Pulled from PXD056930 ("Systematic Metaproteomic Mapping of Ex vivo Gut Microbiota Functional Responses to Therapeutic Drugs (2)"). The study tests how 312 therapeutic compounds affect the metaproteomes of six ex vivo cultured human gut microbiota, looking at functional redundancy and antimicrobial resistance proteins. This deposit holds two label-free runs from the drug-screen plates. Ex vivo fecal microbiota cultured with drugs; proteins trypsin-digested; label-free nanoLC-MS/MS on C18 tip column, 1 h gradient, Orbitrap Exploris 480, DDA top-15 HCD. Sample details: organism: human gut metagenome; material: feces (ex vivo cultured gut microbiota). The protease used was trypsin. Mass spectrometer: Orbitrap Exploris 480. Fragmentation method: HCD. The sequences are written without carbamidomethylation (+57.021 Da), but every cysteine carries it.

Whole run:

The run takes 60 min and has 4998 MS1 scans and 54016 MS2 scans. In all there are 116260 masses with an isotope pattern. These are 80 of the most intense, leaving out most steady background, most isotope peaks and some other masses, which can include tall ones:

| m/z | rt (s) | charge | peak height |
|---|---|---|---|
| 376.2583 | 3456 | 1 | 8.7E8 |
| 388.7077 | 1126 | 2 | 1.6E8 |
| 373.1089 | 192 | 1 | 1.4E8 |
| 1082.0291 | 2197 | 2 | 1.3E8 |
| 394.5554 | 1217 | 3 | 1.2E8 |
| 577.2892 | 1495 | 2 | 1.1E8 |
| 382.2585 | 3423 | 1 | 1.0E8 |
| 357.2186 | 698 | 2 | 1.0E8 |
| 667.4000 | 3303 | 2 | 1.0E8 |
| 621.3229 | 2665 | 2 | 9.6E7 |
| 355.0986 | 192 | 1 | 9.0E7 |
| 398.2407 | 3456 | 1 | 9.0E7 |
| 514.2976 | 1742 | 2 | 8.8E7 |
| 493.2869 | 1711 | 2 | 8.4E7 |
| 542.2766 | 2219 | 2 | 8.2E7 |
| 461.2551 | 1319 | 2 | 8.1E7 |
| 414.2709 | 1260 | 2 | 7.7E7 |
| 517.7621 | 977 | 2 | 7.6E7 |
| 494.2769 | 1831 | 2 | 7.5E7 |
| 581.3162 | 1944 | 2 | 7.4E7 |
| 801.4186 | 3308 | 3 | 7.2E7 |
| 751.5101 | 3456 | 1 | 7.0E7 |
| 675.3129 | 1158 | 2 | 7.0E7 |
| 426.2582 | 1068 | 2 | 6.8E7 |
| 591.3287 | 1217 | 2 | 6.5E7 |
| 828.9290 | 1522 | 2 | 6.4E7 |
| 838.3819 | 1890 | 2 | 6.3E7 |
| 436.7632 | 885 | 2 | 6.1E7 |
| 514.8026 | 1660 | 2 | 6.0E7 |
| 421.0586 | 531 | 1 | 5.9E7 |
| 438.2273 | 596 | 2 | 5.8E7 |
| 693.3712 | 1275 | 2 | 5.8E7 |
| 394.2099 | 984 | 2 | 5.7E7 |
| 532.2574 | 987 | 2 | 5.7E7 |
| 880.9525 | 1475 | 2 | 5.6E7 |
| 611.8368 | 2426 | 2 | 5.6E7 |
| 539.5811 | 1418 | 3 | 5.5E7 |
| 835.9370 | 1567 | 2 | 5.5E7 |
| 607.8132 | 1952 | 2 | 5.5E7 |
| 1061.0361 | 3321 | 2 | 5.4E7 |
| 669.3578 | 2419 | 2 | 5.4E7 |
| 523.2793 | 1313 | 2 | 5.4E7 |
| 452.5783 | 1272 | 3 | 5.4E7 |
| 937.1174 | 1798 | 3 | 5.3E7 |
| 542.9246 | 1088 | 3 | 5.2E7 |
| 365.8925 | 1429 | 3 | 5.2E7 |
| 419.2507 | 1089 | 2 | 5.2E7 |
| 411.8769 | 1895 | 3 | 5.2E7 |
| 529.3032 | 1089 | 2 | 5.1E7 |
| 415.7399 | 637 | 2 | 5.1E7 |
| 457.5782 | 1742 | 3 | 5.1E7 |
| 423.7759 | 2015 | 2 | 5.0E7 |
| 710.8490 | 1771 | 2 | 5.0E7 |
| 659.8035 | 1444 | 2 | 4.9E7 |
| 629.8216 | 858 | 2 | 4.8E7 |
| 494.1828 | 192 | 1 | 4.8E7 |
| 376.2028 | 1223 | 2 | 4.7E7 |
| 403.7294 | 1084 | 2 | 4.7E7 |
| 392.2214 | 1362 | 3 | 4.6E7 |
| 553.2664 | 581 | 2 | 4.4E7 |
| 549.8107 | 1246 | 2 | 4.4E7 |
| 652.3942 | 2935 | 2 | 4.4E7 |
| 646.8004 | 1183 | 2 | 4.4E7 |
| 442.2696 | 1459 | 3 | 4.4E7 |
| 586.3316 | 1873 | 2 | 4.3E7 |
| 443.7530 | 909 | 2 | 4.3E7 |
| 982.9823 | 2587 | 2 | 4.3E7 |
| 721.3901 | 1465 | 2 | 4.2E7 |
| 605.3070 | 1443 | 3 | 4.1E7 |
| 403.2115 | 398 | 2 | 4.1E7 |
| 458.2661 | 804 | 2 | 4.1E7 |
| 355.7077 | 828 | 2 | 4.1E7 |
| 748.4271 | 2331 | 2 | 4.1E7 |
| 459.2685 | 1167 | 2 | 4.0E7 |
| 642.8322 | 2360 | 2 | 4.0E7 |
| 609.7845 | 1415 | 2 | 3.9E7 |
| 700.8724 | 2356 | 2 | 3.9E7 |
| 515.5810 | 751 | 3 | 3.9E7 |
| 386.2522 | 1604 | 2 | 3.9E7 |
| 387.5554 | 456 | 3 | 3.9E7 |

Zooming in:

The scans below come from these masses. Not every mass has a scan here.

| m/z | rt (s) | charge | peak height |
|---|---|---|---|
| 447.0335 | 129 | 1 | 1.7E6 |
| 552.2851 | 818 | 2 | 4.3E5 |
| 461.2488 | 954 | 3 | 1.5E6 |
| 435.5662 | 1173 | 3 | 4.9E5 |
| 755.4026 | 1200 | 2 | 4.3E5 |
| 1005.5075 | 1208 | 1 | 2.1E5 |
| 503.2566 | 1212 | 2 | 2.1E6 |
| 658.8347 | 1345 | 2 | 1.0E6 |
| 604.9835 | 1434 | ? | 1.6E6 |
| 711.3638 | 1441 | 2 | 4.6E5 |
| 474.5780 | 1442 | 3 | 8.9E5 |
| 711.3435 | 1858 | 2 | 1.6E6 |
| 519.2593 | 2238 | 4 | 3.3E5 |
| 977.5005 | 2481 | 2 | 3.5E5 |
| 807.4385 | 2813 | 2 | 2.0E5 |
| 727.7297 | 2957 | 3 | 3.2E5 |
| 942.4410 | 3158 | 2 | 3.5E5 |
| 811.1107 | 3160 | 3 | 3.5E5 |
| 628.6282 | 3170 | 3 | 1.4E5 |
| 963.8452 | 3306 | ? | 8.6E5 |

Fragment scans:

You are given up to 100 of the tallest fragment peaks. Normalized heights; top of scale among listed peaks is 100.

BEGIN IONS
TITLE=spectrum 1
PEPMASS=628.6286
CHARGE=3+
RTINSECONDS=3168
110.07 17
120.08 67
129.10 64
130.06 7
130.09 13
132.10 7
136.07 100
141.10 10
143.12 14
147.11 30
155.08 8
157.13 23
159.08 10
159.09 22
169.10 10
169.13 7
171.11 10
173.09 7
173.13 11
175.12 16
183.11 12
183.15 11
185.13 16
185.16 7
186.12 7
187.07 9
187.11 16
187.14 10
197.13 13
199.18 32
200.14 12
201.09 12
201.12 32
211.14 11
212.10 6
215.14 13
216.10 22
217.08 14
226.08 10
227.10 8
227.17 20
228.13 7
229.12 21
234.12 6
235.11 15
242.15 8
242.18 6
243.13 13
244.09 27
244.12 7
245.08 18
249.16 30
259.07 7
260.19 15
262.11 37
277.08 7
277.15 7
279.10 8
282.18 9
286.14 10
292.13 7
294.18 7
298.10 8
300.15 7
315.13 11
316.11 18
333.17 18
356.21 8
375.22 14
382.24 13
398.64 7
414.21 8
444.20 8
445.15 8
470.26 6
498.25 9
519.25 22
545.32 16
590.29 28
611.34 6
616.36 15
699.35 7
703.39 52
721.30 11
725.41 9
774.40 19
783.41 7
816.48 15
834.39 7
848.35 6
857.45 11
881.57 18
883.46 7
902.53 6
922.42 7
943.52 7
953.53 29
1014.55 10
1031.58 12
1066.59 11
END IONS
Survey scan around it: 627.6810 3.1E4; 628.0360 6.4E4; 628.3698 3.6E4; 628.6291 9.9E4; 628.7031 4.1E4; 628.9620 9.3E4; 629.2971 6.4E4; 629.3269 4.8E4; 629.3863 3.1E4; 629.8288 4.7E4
Peptide call: IYDEAELEM[Oxidation]ALAWADK [0.99]
Peaks accounted for:
ion	m/z
y1-H2O+	129.10
y1-NH3+	130.09
immonium Y	136.07
y1+	147.11
immonium W	159.09
y2-H2O+	244.12
a2+	249.16
b2+	277.15
int DEA-H2O	298.10
int DEA	316.11
y3+	333.17
int DEAE	445.15
y4+	519.25
y5+	590.29
y6+	703.39
b6+	721.30
y7+	774.40
b7+	834.39

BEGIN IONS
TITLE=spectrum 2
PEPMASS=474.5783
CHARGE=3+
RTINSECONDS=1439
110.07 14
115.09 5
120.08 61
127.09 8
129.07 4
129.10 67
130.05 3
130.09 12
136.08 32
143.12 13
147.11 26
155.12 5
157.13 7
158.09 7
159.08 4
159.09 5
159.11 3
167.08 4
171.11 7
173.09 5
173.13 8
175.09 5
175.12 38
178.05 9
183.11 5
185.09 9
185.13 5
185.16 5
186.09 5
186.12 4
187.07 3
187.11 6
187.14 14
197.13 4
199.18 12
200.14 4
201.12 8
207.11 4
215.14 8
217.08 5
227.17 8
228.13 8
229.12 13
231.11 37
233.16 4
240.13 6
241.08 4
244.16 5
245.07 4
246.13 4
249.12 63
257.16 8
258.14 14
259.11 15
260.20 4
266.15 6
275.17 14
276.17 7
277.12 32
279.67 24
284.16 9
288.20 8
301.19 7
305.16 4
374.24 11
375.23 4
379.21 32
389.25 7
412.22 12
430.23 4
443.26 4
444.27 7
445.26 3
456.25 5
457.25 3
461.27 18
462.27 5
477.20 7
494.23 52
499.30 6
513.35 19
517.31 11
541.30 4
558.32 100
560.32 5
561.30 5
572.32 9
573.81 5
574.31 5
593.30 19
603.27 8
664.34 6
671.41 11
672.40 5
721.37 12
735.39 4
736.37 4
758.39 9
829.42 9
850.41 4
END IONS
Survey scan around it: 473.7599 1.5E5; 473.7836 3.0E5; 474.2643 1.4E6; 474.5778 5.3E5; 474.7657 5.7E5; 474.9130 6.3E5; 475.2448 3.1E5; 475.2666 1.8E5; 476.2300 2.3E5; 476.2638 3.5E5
Peptide call: KLAMQEGAVN[Deamidated]GFR [0.99]
Peaks accounted for:
ion	m/z
immonium F	120.08
y1-NH3+	158.09
y1+	175.12
int GAV	228.13
y2-NH3+	305.16
y3+	379.21
b4+	444.27
y4-NH3+	477.20
y4+	494.23
b5+	572.32
y5+	593.30
y6+	664.34
y7+	721.37
b7+	758.39
b8+	829.42
y8+	850.41

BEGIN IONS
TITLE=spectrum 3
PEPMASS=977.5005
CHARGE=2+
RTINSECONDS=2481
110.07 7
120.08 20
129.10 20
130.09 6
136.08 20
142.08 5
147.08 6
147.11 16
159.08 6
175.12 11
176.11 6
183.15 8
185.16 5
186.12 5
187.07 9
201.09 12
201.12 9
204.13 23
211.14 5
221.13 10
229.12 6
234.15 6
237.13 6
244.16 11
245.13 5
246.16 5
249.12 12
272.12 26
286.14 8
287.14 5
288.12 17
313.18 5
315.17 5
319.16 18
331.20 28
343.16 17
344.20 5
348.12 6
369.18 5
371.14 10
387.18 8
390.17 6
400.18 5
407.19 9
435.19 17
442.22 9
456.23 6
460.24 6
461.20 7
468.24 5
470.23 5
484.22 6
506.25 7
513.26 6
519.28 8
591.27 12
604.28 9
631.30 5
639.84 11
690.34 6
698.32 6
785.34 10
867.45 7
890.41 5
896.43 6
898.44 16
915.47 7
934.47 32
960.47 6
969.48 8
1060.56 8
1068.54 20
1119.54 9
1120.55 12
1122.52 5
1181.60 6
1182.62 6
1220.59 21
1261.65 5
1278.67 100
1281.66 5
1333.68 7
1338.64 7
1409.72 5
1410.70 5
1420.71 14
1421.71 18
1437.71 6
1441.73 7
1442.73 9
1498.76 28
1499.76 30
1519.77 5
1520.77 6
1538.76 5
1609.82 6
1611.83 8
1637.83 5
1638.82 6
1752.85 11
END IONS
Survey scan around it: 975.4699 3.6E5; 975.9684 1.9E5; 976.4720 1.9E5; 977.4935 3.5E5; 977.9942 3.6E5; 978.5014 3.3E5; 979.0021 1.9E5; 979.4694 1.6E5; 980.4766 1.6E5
Peptide call: AEAALGYPIGILSGHEEAR [0.99]
Peaks accounted for:
ion	m/z
immonium H	110.07
immonium Y	136.08
y1+	175.12
b2+	201.09
y2+	246.16
b3+	272.12
int AALG	313.18
a4+	315.17
b4+	343.16
b5+	456.23
y9++	506.25
b6+	513.26
y12++	639.84
y6+	698.32
y7+	785.34
y8+	898.44
y10+	1068.54
y11+	1181.60
y12-NH3+	1261.65
y12+	1278.67
y13+	1441.73
y13+ M+1	1442.73
y14+	1498.76
y14+ M+1	1499.76
y15+	1611.83

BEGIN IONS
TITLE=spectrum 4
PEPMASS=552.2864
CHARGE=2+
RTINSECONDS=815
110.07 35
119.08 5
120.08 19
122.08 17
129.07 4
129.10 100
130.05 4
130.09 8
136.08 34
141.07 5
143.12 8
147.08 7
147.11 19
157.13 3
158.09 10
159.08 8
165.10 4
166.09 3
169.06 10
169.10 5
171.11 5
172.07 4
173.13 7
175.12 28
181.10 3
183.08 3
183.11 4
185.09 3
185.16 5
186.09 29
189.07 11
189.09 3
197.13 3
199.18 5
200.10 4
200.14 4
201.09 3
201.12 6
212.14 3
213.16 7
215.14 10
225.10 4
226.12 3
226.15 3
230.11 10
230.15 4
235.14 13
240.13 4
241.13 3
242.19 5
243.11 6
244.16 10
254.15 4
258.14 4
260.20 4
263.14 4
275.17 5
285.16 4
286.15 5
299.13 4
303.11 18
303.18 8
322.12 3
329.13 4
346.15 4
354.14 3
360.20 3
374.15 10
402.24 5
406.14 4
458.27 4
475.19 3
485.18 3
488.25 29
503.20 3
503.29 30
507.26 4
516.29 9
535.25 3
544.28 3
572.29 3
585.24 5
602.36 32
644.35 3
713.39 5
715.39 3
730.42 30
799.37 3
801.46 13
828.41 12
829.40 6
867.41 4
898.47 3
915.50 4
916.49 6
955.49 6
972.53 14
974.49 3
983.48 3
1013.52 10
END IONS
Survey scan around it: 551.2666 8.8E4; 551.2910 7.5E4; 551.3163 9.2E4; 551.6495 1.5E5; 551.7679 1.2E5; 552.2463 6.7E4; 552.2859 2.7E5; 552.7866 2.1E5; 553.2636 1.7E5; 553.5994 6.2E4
Peptide call: MGNAQVTVQR [0.99]
Peaks accounted for:
ion	m/z
y1-NH3+	158.09
y1+	175.12
b2+	189.07
int GNA	243.11
y2-NH3+	286.15
b3+	303.11
y2+	303.18
a4+	346.15
b4+	374.15
y3+	402.24
b5-NH3+	485.18
y4+	503.29
y5+	602.36
y6-NH3+	713.39
y6+	730.42
y7+	801.46
y8-NH3+	898.47
y8+	915.50
y9-NH3+	955.49
y9+	972.53

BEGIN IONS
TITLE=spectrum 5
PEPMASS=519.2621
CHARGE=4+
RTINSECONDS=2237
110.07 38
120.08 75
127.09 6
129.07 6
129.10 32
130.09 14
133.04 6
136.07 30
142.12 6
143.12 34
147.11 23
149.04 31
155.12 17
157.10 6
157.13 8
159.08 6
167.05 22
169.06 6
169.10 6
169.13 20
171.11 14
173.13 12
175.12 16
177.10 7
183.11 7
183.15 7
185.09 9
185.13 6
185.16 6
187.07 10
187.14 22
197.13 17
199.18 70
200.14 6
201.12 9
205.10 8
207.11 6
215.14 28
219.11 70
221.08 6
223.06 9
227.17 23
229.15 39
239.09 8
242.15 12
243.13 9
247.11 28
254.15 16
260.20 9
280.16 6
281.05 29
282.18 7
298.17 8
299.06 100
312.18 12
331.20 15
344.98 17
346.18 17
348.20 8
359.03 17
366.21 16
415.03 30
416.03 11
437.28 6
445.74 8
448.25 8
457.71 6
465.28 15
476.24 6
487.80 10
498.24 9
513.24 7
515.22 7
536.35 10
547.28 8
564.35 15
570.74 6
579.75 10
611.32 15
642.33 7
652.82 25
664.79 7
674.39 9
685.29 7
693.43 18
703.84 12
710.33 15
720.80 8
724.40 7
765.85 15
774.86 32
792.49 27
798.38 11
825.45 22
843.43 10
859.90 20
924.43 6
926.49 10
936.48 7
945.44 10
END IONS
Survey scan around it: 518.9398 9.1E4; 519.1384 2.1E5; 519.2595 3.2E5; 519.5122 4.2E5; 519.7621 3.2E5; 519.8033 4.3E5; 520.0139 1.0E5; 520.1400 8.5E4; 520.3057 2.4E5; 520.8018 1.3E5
Peptide call: LLEGIEDFRTEEGHGMLK [0.99]
Peaks accounted for:
ion	m/z
immonium H	110.07
immonium F	120.08
y1-H2O+	129.10
y1-NH3+	130.09
y1+	147.11
a2+	199.18
b2+	227.17
y2+	260.20
y4+	448.25
y6+	642.33
y11++	652.82
y12++	710.33
y13-H2O++	765.85
y13++	774.86
y15++	859.90
y16++	924.43

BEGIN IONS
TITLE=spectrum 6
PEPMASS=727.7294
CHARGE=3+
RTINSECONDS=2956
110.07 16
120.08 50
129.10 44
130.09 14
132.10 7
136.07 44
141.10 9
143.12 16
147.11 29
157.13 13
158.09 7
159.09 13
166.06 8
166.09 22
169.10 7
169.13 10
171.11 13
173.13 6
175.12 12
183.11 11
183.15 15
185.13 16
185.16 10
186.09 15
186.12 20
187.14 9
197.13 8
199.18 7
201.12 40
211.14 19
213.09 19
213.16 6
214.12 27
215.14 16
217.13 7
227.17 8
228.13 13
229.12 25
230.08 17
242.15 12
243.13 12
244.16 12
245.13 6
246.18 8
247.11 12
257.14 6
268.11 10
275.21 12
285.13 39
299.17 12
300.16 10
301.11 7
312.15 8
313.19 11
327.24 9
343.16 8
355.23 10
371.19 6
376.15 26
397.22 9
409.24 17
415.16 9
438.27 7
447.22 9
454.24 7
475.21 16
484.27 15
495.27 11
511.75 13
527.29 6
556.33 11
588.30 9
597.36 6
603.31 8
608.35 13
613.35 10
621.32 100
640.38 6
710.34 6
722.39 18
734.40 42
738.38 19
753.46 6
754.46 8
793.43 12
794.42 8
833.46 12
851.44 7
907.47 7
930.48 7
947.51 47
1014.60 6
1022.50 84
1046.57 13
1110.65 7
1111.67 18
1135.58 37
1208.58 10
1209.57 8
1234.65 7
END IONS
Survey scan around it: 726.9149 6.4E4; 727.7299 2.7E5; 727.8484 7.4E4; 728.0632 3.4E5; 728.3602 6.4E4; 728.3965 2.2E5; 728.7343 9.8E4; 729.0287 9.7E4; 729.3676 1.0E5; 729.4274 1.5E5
Peptide call: FHPIINAGGDLVNVIPDYVK [0.99]
Peaks accounted for:
ion	m/z
immonium H	110.07
immonium F	120.08
y1-H2O+	129.10
y1-NH3+	130.09
immonium Y	136.07
y1+	147.11
int NA-CO	158.09
int PI-CO	183.15
int LV-CO	185.16
int NA	186.09
int VN-CO	186.12
int II-CO	199.18
int DL-CO	201.12
int PI	211.14
int PD	213.09
int LV	213.16
int VN	214.12
int II	227.17
int IN	228.13
int DL	229.12
int GGD	230.08
y2+	246.18
a2+	257.14
b2+	285.13
int INA	299.17
int AGGD	301.11
int VNV	313.19
int GGDL	343.16
int PDY	376.15
b7++	397.22
y3+	409.24
int PIIN	438.27
b9++	454.24
int PDYV	475.21
b4+	495.27
b10++	511.75
y5-H2O+	603.31
b5+	608.35
y5+	621.32
b6+	722.39
y6+	734.40
b7+	793.43
y7+	833.46
b9+	907.47
y8-NH3+	930.48
y8+	947.51
b10+	1022.50
y9+	1046.57
b11+	1135.58
b12+	1234.65

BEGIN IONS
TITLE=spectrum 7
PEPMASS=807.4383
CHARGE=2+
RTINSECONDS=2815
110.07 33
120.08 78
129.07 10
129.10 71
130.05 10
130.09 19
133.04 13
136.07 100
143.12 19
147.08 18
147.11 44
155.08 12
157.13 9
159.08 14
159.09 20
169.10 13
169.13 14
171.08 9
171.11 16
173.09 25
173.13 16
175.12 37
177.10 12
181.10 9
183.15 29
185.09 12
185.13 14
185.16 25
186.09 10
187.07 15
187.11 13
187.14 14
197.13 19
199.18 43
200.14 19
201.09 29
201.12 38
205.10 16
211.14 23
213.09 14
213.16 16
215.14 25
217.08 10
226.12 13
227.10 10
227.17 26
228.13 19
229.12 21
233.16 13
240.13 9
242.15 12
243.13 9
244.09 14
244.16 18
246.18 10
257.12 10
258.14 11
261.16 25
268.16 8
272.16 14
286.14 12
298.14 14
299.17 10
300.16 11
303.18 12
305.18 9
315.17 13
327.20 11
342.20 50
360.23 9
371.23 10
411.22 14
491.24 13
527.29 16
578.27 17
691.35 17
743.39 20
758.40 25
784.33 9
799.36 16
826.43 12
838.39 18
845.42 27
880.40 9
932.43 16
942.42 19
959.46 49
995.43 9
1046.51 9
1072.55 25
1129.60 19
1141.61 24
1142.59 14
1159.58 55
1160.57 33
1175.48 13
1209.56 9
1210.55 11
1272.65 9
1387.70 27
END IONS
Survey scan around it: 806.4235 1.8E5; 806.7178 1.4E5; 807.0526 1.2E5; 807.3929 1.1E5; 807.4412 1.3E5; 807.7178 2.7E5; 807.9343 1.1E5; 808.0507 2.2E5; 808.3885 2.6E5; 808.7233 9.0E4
Peptide call: LLDISLNSPNSWVR [0.99]
Peaks accounted for:
ion	m/z
immonium W	159.09
y1+	175.12
a2+	199.18
b2+	227.17
int SLN	315.17
b3+	342.20
y6+	758.40
y7+	845.42
y8+	959.46
y9+	1072.55
y10+	1159.58
y11+	1272.65
y12+	1387.70
Probable second peptide in the scan: AEAGDVANAILDGTDAVM[Oxidation]LSGESAK, charge 3, m/z 807.72; its peaks: y1+ 147.11, b2+ 201.09, y3+ 305.18, y5+ 491.24, b9+ 799.36, y8+ 838.39

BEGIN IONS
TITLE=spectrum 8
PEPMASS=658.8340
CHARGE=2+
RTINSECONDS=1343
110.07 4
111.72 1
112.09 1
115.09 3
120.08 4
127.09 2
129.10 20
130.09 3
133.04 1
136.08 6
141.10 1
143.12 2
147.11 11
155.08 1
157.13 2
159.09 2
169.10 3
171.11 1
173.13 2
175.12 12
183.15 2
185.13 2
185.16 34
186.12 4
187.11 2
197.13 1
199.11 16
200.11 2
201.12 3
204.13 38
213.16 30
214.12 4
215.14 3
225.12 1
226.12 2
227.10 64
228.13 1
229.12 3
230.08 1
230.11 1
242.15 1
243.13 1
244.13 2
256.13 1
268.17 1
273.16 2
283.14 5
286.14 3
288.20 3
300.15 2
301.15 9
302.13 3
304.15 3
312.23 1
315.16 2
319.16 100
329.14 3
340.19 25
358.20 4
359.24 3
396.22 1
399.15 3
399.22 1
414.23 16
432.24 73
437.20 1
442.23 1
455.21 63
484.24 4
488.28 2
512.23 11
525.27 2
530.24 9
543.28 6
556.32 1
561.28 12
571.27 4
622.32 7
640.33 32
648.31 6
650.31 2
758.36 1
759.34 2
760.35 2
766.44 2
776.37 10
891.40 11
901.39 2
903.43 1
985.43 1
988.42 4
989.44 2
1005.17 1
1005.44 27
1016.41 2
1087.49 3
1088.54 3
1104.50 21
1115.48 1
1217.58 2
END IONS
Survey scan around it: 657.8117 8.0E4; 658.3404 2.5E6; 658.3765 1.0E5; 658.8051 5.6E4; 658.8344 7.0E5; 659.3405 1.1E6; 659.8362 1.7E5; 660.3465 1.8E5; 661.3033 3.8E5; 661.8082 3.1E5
Peptide call: VLVNDQCEALR [0.99]
Peaks accounted for:
ion	m/z
immonium R-NH3	112.09
immonium C(cam)	133.04
y1+	175.12
a2+	185.16
b2+	213.16
y2+	288.20
b3+	312.23
int VND	329.14
y3+	359.24
int LVND	442.23
y4+	488.28
y5+	648.31
prec-NH3++	650.31
y6-H2O+	758.36
y6-NH3+	759.34
y6+	776.37
y7+	891.40
y8-NH3+	988.42
y8+	1005.44
y9-NH3+	1087.49
y9+	1104.50
y10+	1217.58

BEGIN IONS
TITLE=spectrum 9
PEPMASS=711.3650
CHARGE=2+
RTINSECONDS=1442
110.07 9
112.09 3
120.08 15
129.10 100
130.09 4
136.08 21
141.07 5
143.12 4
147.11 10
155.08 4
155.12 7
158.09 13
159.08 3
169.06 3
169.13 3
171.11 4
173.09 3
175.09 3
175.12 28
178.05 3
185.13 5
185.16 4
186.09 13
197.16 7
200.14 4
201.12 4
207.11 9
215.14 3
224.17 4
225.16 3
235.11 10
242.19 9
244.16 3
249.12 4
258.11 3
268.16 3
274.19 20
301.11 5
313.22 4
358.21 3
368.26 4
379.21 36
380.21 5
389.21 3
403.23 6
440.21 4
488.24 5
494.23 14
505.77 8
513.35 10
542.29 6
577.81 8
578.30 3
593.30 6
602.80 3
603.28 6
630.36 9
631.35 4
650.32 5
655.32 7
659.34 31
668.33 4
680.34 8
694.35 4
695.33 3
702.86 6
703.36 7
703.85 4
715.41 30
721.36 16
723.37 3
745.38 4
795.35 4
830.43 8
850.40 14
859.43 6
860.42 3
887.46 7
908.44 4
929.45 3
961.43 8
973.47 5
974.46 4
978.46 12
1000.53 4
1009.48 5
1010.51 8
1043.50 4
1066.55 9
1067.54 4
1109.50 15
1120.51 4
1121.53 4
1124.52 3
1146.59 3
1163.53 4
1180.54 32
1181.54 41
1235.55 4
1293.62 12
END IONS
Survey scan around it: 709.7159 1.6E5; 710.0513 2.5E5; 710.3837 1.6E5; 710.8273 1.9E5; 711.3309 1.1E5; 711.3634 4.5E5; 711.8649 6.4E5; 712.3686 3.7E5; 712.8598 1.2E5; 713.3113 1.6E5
Same neutral mass as scan 2, at another charge and at about the same time. The peaks in common include scan 2's y1+, y3+, y4+, y5+, y7+ and y8+.
Peptide call: KLAMQEGAVN[Deamidated]GFR [0.99]
Peaks accounted for:
ion	m/z
immonium R-NH3	112.09
immonium F	120.08
y1-NH3+	158.09
y1+	175.12
b2-H2O+	224.17
b2-NH3+	225.16
b2+	242.19
int EGA	258.11
b3+	313.22
y3+	379.21
y4+	494.23
y5+	593.30
y7+	721.36
y8+	850.40
y9-NH3+	961.43
y9+	978.46
y10+	1109.50
y11+	1180.54
y11+ M+1	1181.54
y12+	1293.62

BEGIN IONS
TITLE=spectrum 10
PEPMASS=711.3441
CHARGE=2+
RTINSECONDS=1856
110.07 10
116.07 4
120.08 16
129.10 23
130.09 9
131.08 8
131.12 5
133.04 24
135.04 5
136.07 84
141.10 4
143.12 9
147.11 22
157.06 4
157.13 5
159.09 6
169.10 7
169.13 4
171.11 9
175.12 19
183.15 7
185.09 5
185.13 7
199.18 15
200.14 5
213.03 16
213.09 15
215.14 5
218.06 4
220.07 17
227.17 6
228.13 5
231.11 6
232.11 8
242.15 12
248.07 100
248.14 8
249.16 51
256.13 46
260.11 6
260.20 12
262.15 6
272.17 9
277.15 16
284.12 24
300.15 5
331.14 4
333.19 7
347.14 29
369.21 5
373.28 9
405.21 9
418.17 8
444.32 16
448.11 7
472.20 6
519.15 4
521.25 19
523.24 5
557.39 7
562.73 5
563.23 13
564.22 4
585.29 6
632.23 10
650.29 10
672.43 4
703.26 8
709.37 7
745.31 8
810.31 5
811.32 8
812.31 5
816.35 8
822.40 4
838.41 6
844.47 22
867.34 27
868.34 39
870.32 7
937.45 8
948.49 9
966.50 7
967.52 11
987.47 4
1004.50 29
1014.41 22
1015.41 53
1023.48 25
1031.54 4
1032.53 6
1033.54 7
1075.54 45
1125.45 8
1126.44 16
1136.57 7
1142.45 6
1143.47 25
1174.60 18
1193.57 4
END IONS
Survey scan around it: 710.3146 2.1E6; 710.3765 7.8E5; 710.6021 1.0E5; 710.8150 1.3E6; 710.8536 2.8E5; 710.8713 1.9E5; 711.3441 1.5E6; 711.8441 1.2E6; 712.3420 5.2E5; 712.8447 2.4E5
Peptide call: SCVACGN[Deamidated]DIALIK [0.95]
Peaks accounted for:
ion	m/z
y1-H2O+	129.10
y1-NH3+	130.09
immonium C(cam)	133.04
y1+	147.11
a2+	220.07
b2+	248.07
y2+	260.20
int DIA	300.15
int CVA	331.14
b3+	347.14
y3+	373.28
b4+	418.17
y4+	444.32
int CGN[Deamidated]D	448.11
y5+	557.39
y6+	672.43
y8+	844.47
y9-NH3+	987.47
y9+	1004.50
y10+	1075.54
y11+	1174.60

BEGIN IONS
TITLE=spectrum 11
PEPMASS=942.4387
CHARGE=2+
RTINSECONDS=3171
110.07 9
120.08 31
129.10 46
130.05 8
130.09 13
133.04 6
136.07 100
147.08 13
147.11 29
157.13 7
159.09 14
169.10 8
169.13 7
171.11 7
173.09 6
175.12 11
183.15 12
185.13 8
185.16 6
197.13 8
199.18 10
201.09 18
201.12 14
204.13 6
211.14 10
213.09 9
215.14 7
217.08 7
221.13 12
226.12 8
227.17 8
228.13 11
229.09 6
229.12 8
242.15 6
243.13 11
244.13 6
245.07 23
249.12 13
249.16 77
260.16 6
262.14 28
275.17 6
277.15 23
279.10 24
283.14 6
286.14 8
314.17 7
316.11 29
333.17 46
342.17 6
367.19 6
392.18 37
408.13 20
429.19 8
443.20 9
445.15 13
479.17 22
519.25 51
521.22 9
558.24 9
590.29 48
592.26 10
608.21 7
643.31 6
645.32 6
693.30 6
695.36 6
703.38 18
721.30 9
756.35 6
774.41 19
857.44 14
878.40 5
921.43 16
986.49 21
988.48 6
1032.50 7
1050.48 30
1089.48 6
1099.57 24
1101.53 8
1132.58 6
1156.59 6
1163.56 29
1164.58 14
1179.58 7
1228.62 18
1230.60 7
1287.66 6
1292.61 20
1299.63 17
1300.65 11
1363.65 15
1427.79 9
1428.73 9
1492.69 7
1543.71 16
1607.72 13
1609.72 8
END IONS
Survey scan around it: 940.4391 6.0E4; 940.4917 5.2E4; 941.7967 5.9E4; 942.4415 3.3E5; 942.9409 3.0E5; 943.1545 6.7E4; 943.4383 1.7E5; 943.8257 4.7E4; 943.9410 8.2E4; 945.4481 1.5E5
Same neutral mass as scan 1, at another charge and at about the same time. The peaks in common include scan 1's b2+, b6+, y1+, y3+, y4+, y5+, y6+ and y7+.
Peptide call: IYDEAELEM[Oxidation]ALAWADK [0.99]
Peaks accounted for:
ion	m/z
y1-H2O+	129.10
y1-NH3+	130.09
immonium Y	136.07
y1+	147.11
int AL-CO	157.13
immonium W	159.09
int EA-CO	173.09
int AL	185.13
int EA	201.09
int EL-CO	215.14
int DE-CO	217.08
int EL	243.13
y2-H2O+	244.13
int DE	245.07
a2+	249.16
y2+	262.14
b2+	277.15
int YD	279.10
int AEL	314.17
int DEA	316.11
y3+	333.17
b3+	392.18
int YDE	408.13
int DEAE	445.15
int YDEA	479.17
y4+	519.25
b4+	521.22
y5+	590.29
y6+	703.38
b6+	721.30
y7+	774.41
y8-CH4SO+	857.44
y9-CH4SO+	986.49
y9+	1050.48
y10-CH4SO+	1099.57
y10+	1163.56
y11-CH4SO+	1228.62
y11+	1292.61
y12+	1363.65
y13+	1492.69
y14-CH4SO+	1543.71
y14+	1607.72

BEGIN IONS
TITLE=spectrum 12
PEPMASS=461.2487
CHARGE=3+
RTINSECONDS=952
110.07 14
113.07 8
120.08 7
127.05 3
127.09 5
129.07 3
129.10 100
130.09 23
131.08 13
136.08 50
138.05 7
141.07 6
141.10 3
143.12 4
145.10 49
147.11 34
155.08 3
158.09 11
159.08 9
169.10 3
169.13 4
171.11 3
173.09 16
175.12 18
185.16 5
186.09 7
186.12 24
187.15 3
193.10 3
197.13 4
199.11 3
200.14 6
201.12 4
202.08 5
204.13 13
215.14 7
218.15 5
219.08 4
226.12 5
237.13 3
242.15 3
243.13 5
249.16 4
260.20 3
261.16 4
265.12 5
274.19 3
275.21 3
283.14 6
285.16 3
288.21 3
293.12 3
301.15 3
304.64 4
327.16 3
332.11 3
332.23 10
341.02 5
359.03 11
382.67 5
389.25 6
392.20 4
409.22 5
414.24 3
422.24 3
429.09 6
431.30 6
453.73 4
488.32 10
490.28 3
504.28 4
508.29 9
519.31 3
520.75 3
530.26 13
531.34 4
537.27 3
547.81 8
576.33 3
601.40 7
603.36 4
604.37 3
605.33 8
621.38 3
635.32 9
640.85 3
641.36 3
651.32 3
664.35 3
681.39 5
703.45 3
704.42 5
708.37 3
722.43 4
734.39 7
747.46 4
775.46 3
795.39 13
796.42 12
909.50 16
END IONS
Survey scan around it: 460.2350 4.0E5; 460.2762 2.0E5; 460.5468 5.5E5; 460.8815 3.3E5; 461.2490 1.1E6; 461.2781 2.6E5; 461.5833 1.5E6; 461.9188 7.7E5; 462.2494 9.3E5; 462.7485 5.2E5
Peptide call: TADGKLDSYVGKK [0.99]
Peaks accounted for:
ion	m/z
y1-H2O+	129.10
y1-NH3+	130.09
immonium Y	136.08
a2+	145.10
y1+	147.11
b2-H2O+	155.08
b2+	173.09
y2+	275.21
int DGK	301.15
y3+	332.23
int DGKL	414.24
y4+	431.30
y9++	519.31
y10++	547.81
y11++	605.33
y12++	640.85
y6+	681.39
y7+	796.42
y8+	909.50

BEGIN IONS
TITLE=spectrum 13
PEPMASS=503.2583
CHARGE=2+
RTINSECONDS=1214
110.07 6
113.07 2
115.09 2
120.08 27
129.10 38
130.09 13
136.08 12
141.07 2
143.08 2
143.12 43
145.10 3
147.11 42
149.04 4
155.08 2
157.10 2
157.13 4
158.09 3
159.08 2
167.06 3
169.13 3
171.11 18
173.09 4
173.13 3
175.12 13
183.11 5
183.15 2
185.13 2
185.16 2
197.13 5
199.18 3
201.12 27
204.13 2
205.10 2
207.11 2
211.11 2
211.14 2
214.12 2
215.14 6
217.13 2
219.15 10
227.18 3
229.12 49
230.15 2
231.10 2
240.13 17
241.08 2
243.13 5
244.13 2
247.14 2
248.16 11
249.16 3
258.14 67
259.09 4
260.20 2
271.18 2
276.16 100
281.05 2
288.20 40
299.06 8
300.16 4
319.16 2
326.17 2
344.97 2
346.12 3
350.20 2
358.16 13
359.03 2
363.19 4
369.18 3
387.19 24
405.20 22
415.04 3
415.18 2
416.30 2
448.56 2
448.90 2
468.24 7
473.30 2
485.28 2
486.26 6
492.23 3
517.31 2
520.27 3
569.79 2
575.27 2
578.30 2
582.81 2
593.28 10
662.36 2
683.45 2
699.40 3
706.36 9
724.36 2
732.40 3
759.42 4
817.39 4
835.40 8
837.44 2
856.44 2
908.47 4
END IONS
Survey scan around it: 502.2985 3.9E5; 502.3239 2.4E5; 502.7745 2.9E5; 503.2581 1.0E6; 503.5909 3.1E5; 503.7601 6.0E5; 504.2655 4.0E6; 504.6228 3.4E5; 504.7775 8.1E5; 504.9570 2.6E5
Peptide call: GLELTEDTK [0.98]
Peaks accounted for:
ion	m/z
y1-H2O+	129.10
y1-NH3+	130.09
a2+	143.12
y1+	147.11
b2+	171.11
y2-H2O+	230.15
y2+	248.16
b3+	300.16
int TED	346.12
y3+	363.19
y4+	492.23
y5+	593.28
y6+	706.36
y7-H2O+	817.39
y7+	835.40

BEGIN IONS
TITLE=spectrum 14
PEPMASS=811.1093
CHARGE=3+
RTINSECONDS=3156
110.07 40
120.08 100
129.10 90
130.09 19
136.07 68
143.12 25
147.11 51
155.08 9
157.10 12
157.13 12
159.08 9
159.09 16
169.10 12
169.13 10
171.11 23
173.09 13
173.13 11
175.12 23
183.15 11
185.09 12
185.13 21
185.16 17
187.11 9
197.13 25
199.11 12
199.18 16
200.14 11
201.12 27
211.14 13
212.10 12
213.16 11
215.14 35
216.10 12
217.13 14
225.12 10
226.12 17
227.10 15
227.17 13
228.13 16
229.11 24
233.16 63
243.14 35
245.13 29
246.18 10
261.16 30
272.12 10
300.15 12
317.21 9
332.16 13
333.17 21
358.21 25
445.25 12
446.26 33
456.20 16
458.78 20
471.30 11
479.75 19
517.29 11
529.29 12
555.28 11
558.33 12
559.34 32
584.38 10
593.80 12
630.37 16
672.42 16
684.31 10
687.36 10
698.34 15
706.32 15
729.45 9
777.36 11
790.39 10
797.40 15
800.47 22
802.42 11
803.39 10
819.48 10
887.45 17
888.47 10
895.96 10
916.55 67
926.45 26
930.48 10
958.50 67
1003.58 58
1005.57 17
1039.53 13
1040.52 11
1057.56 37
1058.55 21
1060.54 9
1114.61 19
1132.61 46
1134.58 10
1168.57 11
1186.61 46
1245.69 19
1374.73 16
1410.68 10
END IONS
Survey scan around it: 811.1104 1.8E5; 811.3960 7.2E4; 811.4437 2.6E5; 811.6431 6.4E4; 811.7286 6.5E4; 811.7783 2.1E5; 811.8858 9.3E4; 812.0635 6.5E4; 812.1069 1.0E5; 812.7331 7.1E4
Peptide call: FINKPETGAVELESPFILLADK [0.99]
Peaks accounted for:
ion	m/z
immonium F	120.08
y1-H2O+	129.10
y1-NH3+	130.09
int AV-CO	143.12
y1+	147.11
int SP-CO	157.10
int LA-CO	157.13
int TG	159.08
int AV	171.11
int SP	185.09
int LA	185.13
int PE-CO	199.11
int IL-CO	199.18
int IN-CO	200.14
int VE-CO	201.12
int PF-CO	217.13
int PE	227.10
int IL	227.17
int IN	228.13
int VE	229.11
a2+	233.16
int PF	245.13
b2+	261.16
int AVE	300.15
int SPF	332.16
y3+	333.17
int PFI	358.21
y4+	446.26
int PETGA	456.20
y8++	458.78
int PFIL	471.30
b9++	479.75
b10++	529.29
int PETGAV	555.28
y5+	559.34
int PFILL	584.38
b11++	593.80
y6+	672.42
y7+	819.48
b8+	887.45
y8+	916.55
b9+	958.50
y9+	1003.58
b10-H2O+	1039.53
b10-NH3+	1040.52
b10+	1057.56
y10-H2O+	1114.61
y10+	1132.61
b21-NH3++	1134.58
b11-H2O+	1168.57
b11+	1186.61
y11+	1245.69
y12+	1374.73

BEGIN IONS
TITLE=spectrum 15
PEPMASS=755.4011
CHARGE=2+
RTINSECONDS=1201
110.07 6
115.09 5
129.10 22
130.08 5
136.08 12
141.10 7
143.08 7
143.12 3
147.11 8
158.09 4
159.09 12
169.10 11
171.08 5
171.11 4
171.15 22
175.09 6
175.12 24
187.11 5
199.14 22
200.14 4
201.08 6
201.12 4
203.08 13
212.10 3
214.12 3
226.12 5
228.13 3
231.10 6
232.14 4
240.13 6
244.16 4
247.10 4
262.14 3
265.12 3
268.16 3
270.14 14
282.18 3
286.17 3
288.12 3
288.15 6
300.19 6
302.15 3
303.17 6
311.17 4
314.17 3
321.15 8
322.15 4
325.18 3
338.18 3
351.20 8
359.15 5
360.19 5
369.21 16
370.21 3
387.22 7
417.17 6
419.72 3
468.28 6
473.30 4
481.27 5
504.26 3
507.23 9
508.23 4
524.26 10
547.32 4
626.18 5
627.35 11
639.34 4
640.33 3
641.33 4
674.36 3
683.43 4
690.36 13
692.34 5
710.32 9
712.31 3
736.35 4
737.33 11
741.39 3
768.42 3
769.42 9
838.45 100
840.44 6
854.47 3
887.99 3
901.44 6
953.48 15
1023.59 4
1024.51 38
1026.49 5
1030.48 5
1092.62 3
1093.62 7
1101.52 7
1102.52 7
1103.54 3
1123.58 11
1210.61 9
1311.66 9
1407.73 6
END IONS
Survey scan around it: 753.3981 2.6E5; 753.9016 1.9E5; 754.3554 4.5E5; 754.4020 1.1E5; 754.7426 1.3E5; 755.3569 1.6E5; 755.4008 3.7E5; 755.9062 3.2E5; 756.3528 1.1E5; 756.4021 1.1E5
Peptide call: VVTSVADPNPQVAGR [0.99]
Peaks accounted for:
ion	m/z
int VA-CO	143.12
y1-NH3+	158.09
int SV-H2O	169.10
int VA	171.11
a2+	171.15
y1+	175.12
int SV	187.11
b2+	199.14
int VT	201.12
int PN	212.10
int PQ	226.12
y2+	232.14
int VTS-H2O	270.14
b3-H2O+	282.18
int VTS	288.15
b3+	300.19
y3+	303.17
b4-H2O+	369.21
b4+	387.22
y8++	419.72
b5-H2O+	468.28
y6+	627.35
y7+	741.39
b8+	769.42
y8+	838.45
y9+	953.48
y10+	1024.51
y11+	1123.58
y12+	1210.61
y13+	1311.66

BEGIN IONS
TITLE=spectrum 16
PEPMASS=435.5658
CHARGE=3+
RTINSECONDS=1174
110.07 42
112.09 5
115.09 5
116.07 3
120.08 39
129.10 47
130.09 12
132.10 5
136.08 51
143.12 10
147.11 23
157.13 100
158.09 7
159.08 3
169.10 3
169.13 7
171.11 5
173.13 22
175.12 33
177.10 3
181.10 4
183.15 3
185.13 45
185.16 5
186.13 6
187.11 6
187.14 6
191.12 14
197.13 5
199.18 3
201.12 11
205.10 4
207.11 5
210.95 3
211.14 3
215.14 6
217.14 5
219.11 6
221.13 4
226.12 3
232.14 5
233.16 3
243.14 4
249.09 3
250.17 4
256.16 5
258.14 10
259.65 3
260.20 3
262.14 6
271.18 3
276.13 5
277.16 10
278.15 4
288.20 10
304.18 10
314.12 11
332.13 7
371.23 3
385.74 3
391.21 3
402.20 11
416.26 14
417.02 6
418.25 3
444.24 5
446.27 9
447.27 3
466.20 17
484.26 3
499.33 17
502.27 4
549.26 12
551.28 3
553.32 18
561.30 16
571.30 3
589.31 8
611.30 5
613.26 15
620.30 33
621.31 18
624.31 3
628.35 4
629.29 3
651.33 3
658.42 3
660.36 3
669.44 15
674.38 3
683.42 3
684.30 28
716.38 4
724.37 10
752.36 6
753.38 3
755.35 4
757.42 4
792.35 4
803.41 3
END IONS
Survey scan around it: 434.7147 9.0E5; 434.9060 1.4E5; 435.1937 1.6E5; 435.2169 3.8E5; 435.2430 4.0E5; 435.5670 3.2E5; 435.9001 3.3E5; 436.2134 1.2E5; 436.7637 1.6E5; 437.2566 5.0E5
Peptide call: RFPTSYHQLR [0.99]
Peaks accounted for:
ion	m/z
immonium H	110.07
immonium R-NH3	112.09
immonium F	120.08
immonium Y	136.08
y1-NH3+	158.09
y1+	175.12
y2-NH3+	271.18
y4++	277.16
y2+	288.20
b2+	304.18
y3+	416.26
b4+	502.27
y4+	553.32
b5-H2O+	571.30
b5+	589.31
y5+	716.38
a6+	724.37
b6+	752.36
y6+	803.41

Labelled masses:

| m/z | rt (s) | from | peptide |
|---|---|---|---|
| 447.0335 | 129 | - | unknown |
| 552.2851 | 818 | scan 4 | MGNAQVTVQR |
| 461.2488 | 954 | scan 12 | TADGKLDSYVGKK |
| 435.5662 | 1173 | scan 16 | RFPTSYHQLR |
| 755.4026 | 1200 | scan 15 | VVTSVADPNPQVAGR |
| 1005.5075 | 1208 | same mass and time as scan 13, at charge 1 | GLELTEDTK |
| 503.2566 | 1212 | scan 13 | GLELTEDTK |
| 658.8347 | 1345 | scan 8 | VLVNDQCEALR |
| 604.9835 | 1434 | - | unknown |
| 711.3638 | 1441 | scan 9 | KLAMQEGAVN[Deamidated]GFR |
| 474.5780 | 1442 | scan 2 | KLAMQEGAVN[Deamidated]GFR |
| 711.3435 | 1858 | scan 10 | SCVACGN[Deamidated]DIALIK |
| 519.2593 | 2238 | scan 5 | LLEGIEDFRTEEGHGMLK |
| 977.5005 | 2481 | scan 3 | AEAALGYPIGILSGHEEAR |
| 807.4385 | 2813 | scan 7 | LLDISLNSPNSWVR |
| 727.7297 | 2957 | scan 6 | FHPIINAGGDLVNVIPDYVK |
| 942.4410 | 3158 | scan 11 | IYDEAELEM[Oxidation]ALAWADK |
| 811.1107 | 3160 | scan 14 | FINKPETGAVELESPFILLADK |
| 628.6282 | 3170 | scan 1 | IYDEAELEM[Oxidation]ALAWADK |
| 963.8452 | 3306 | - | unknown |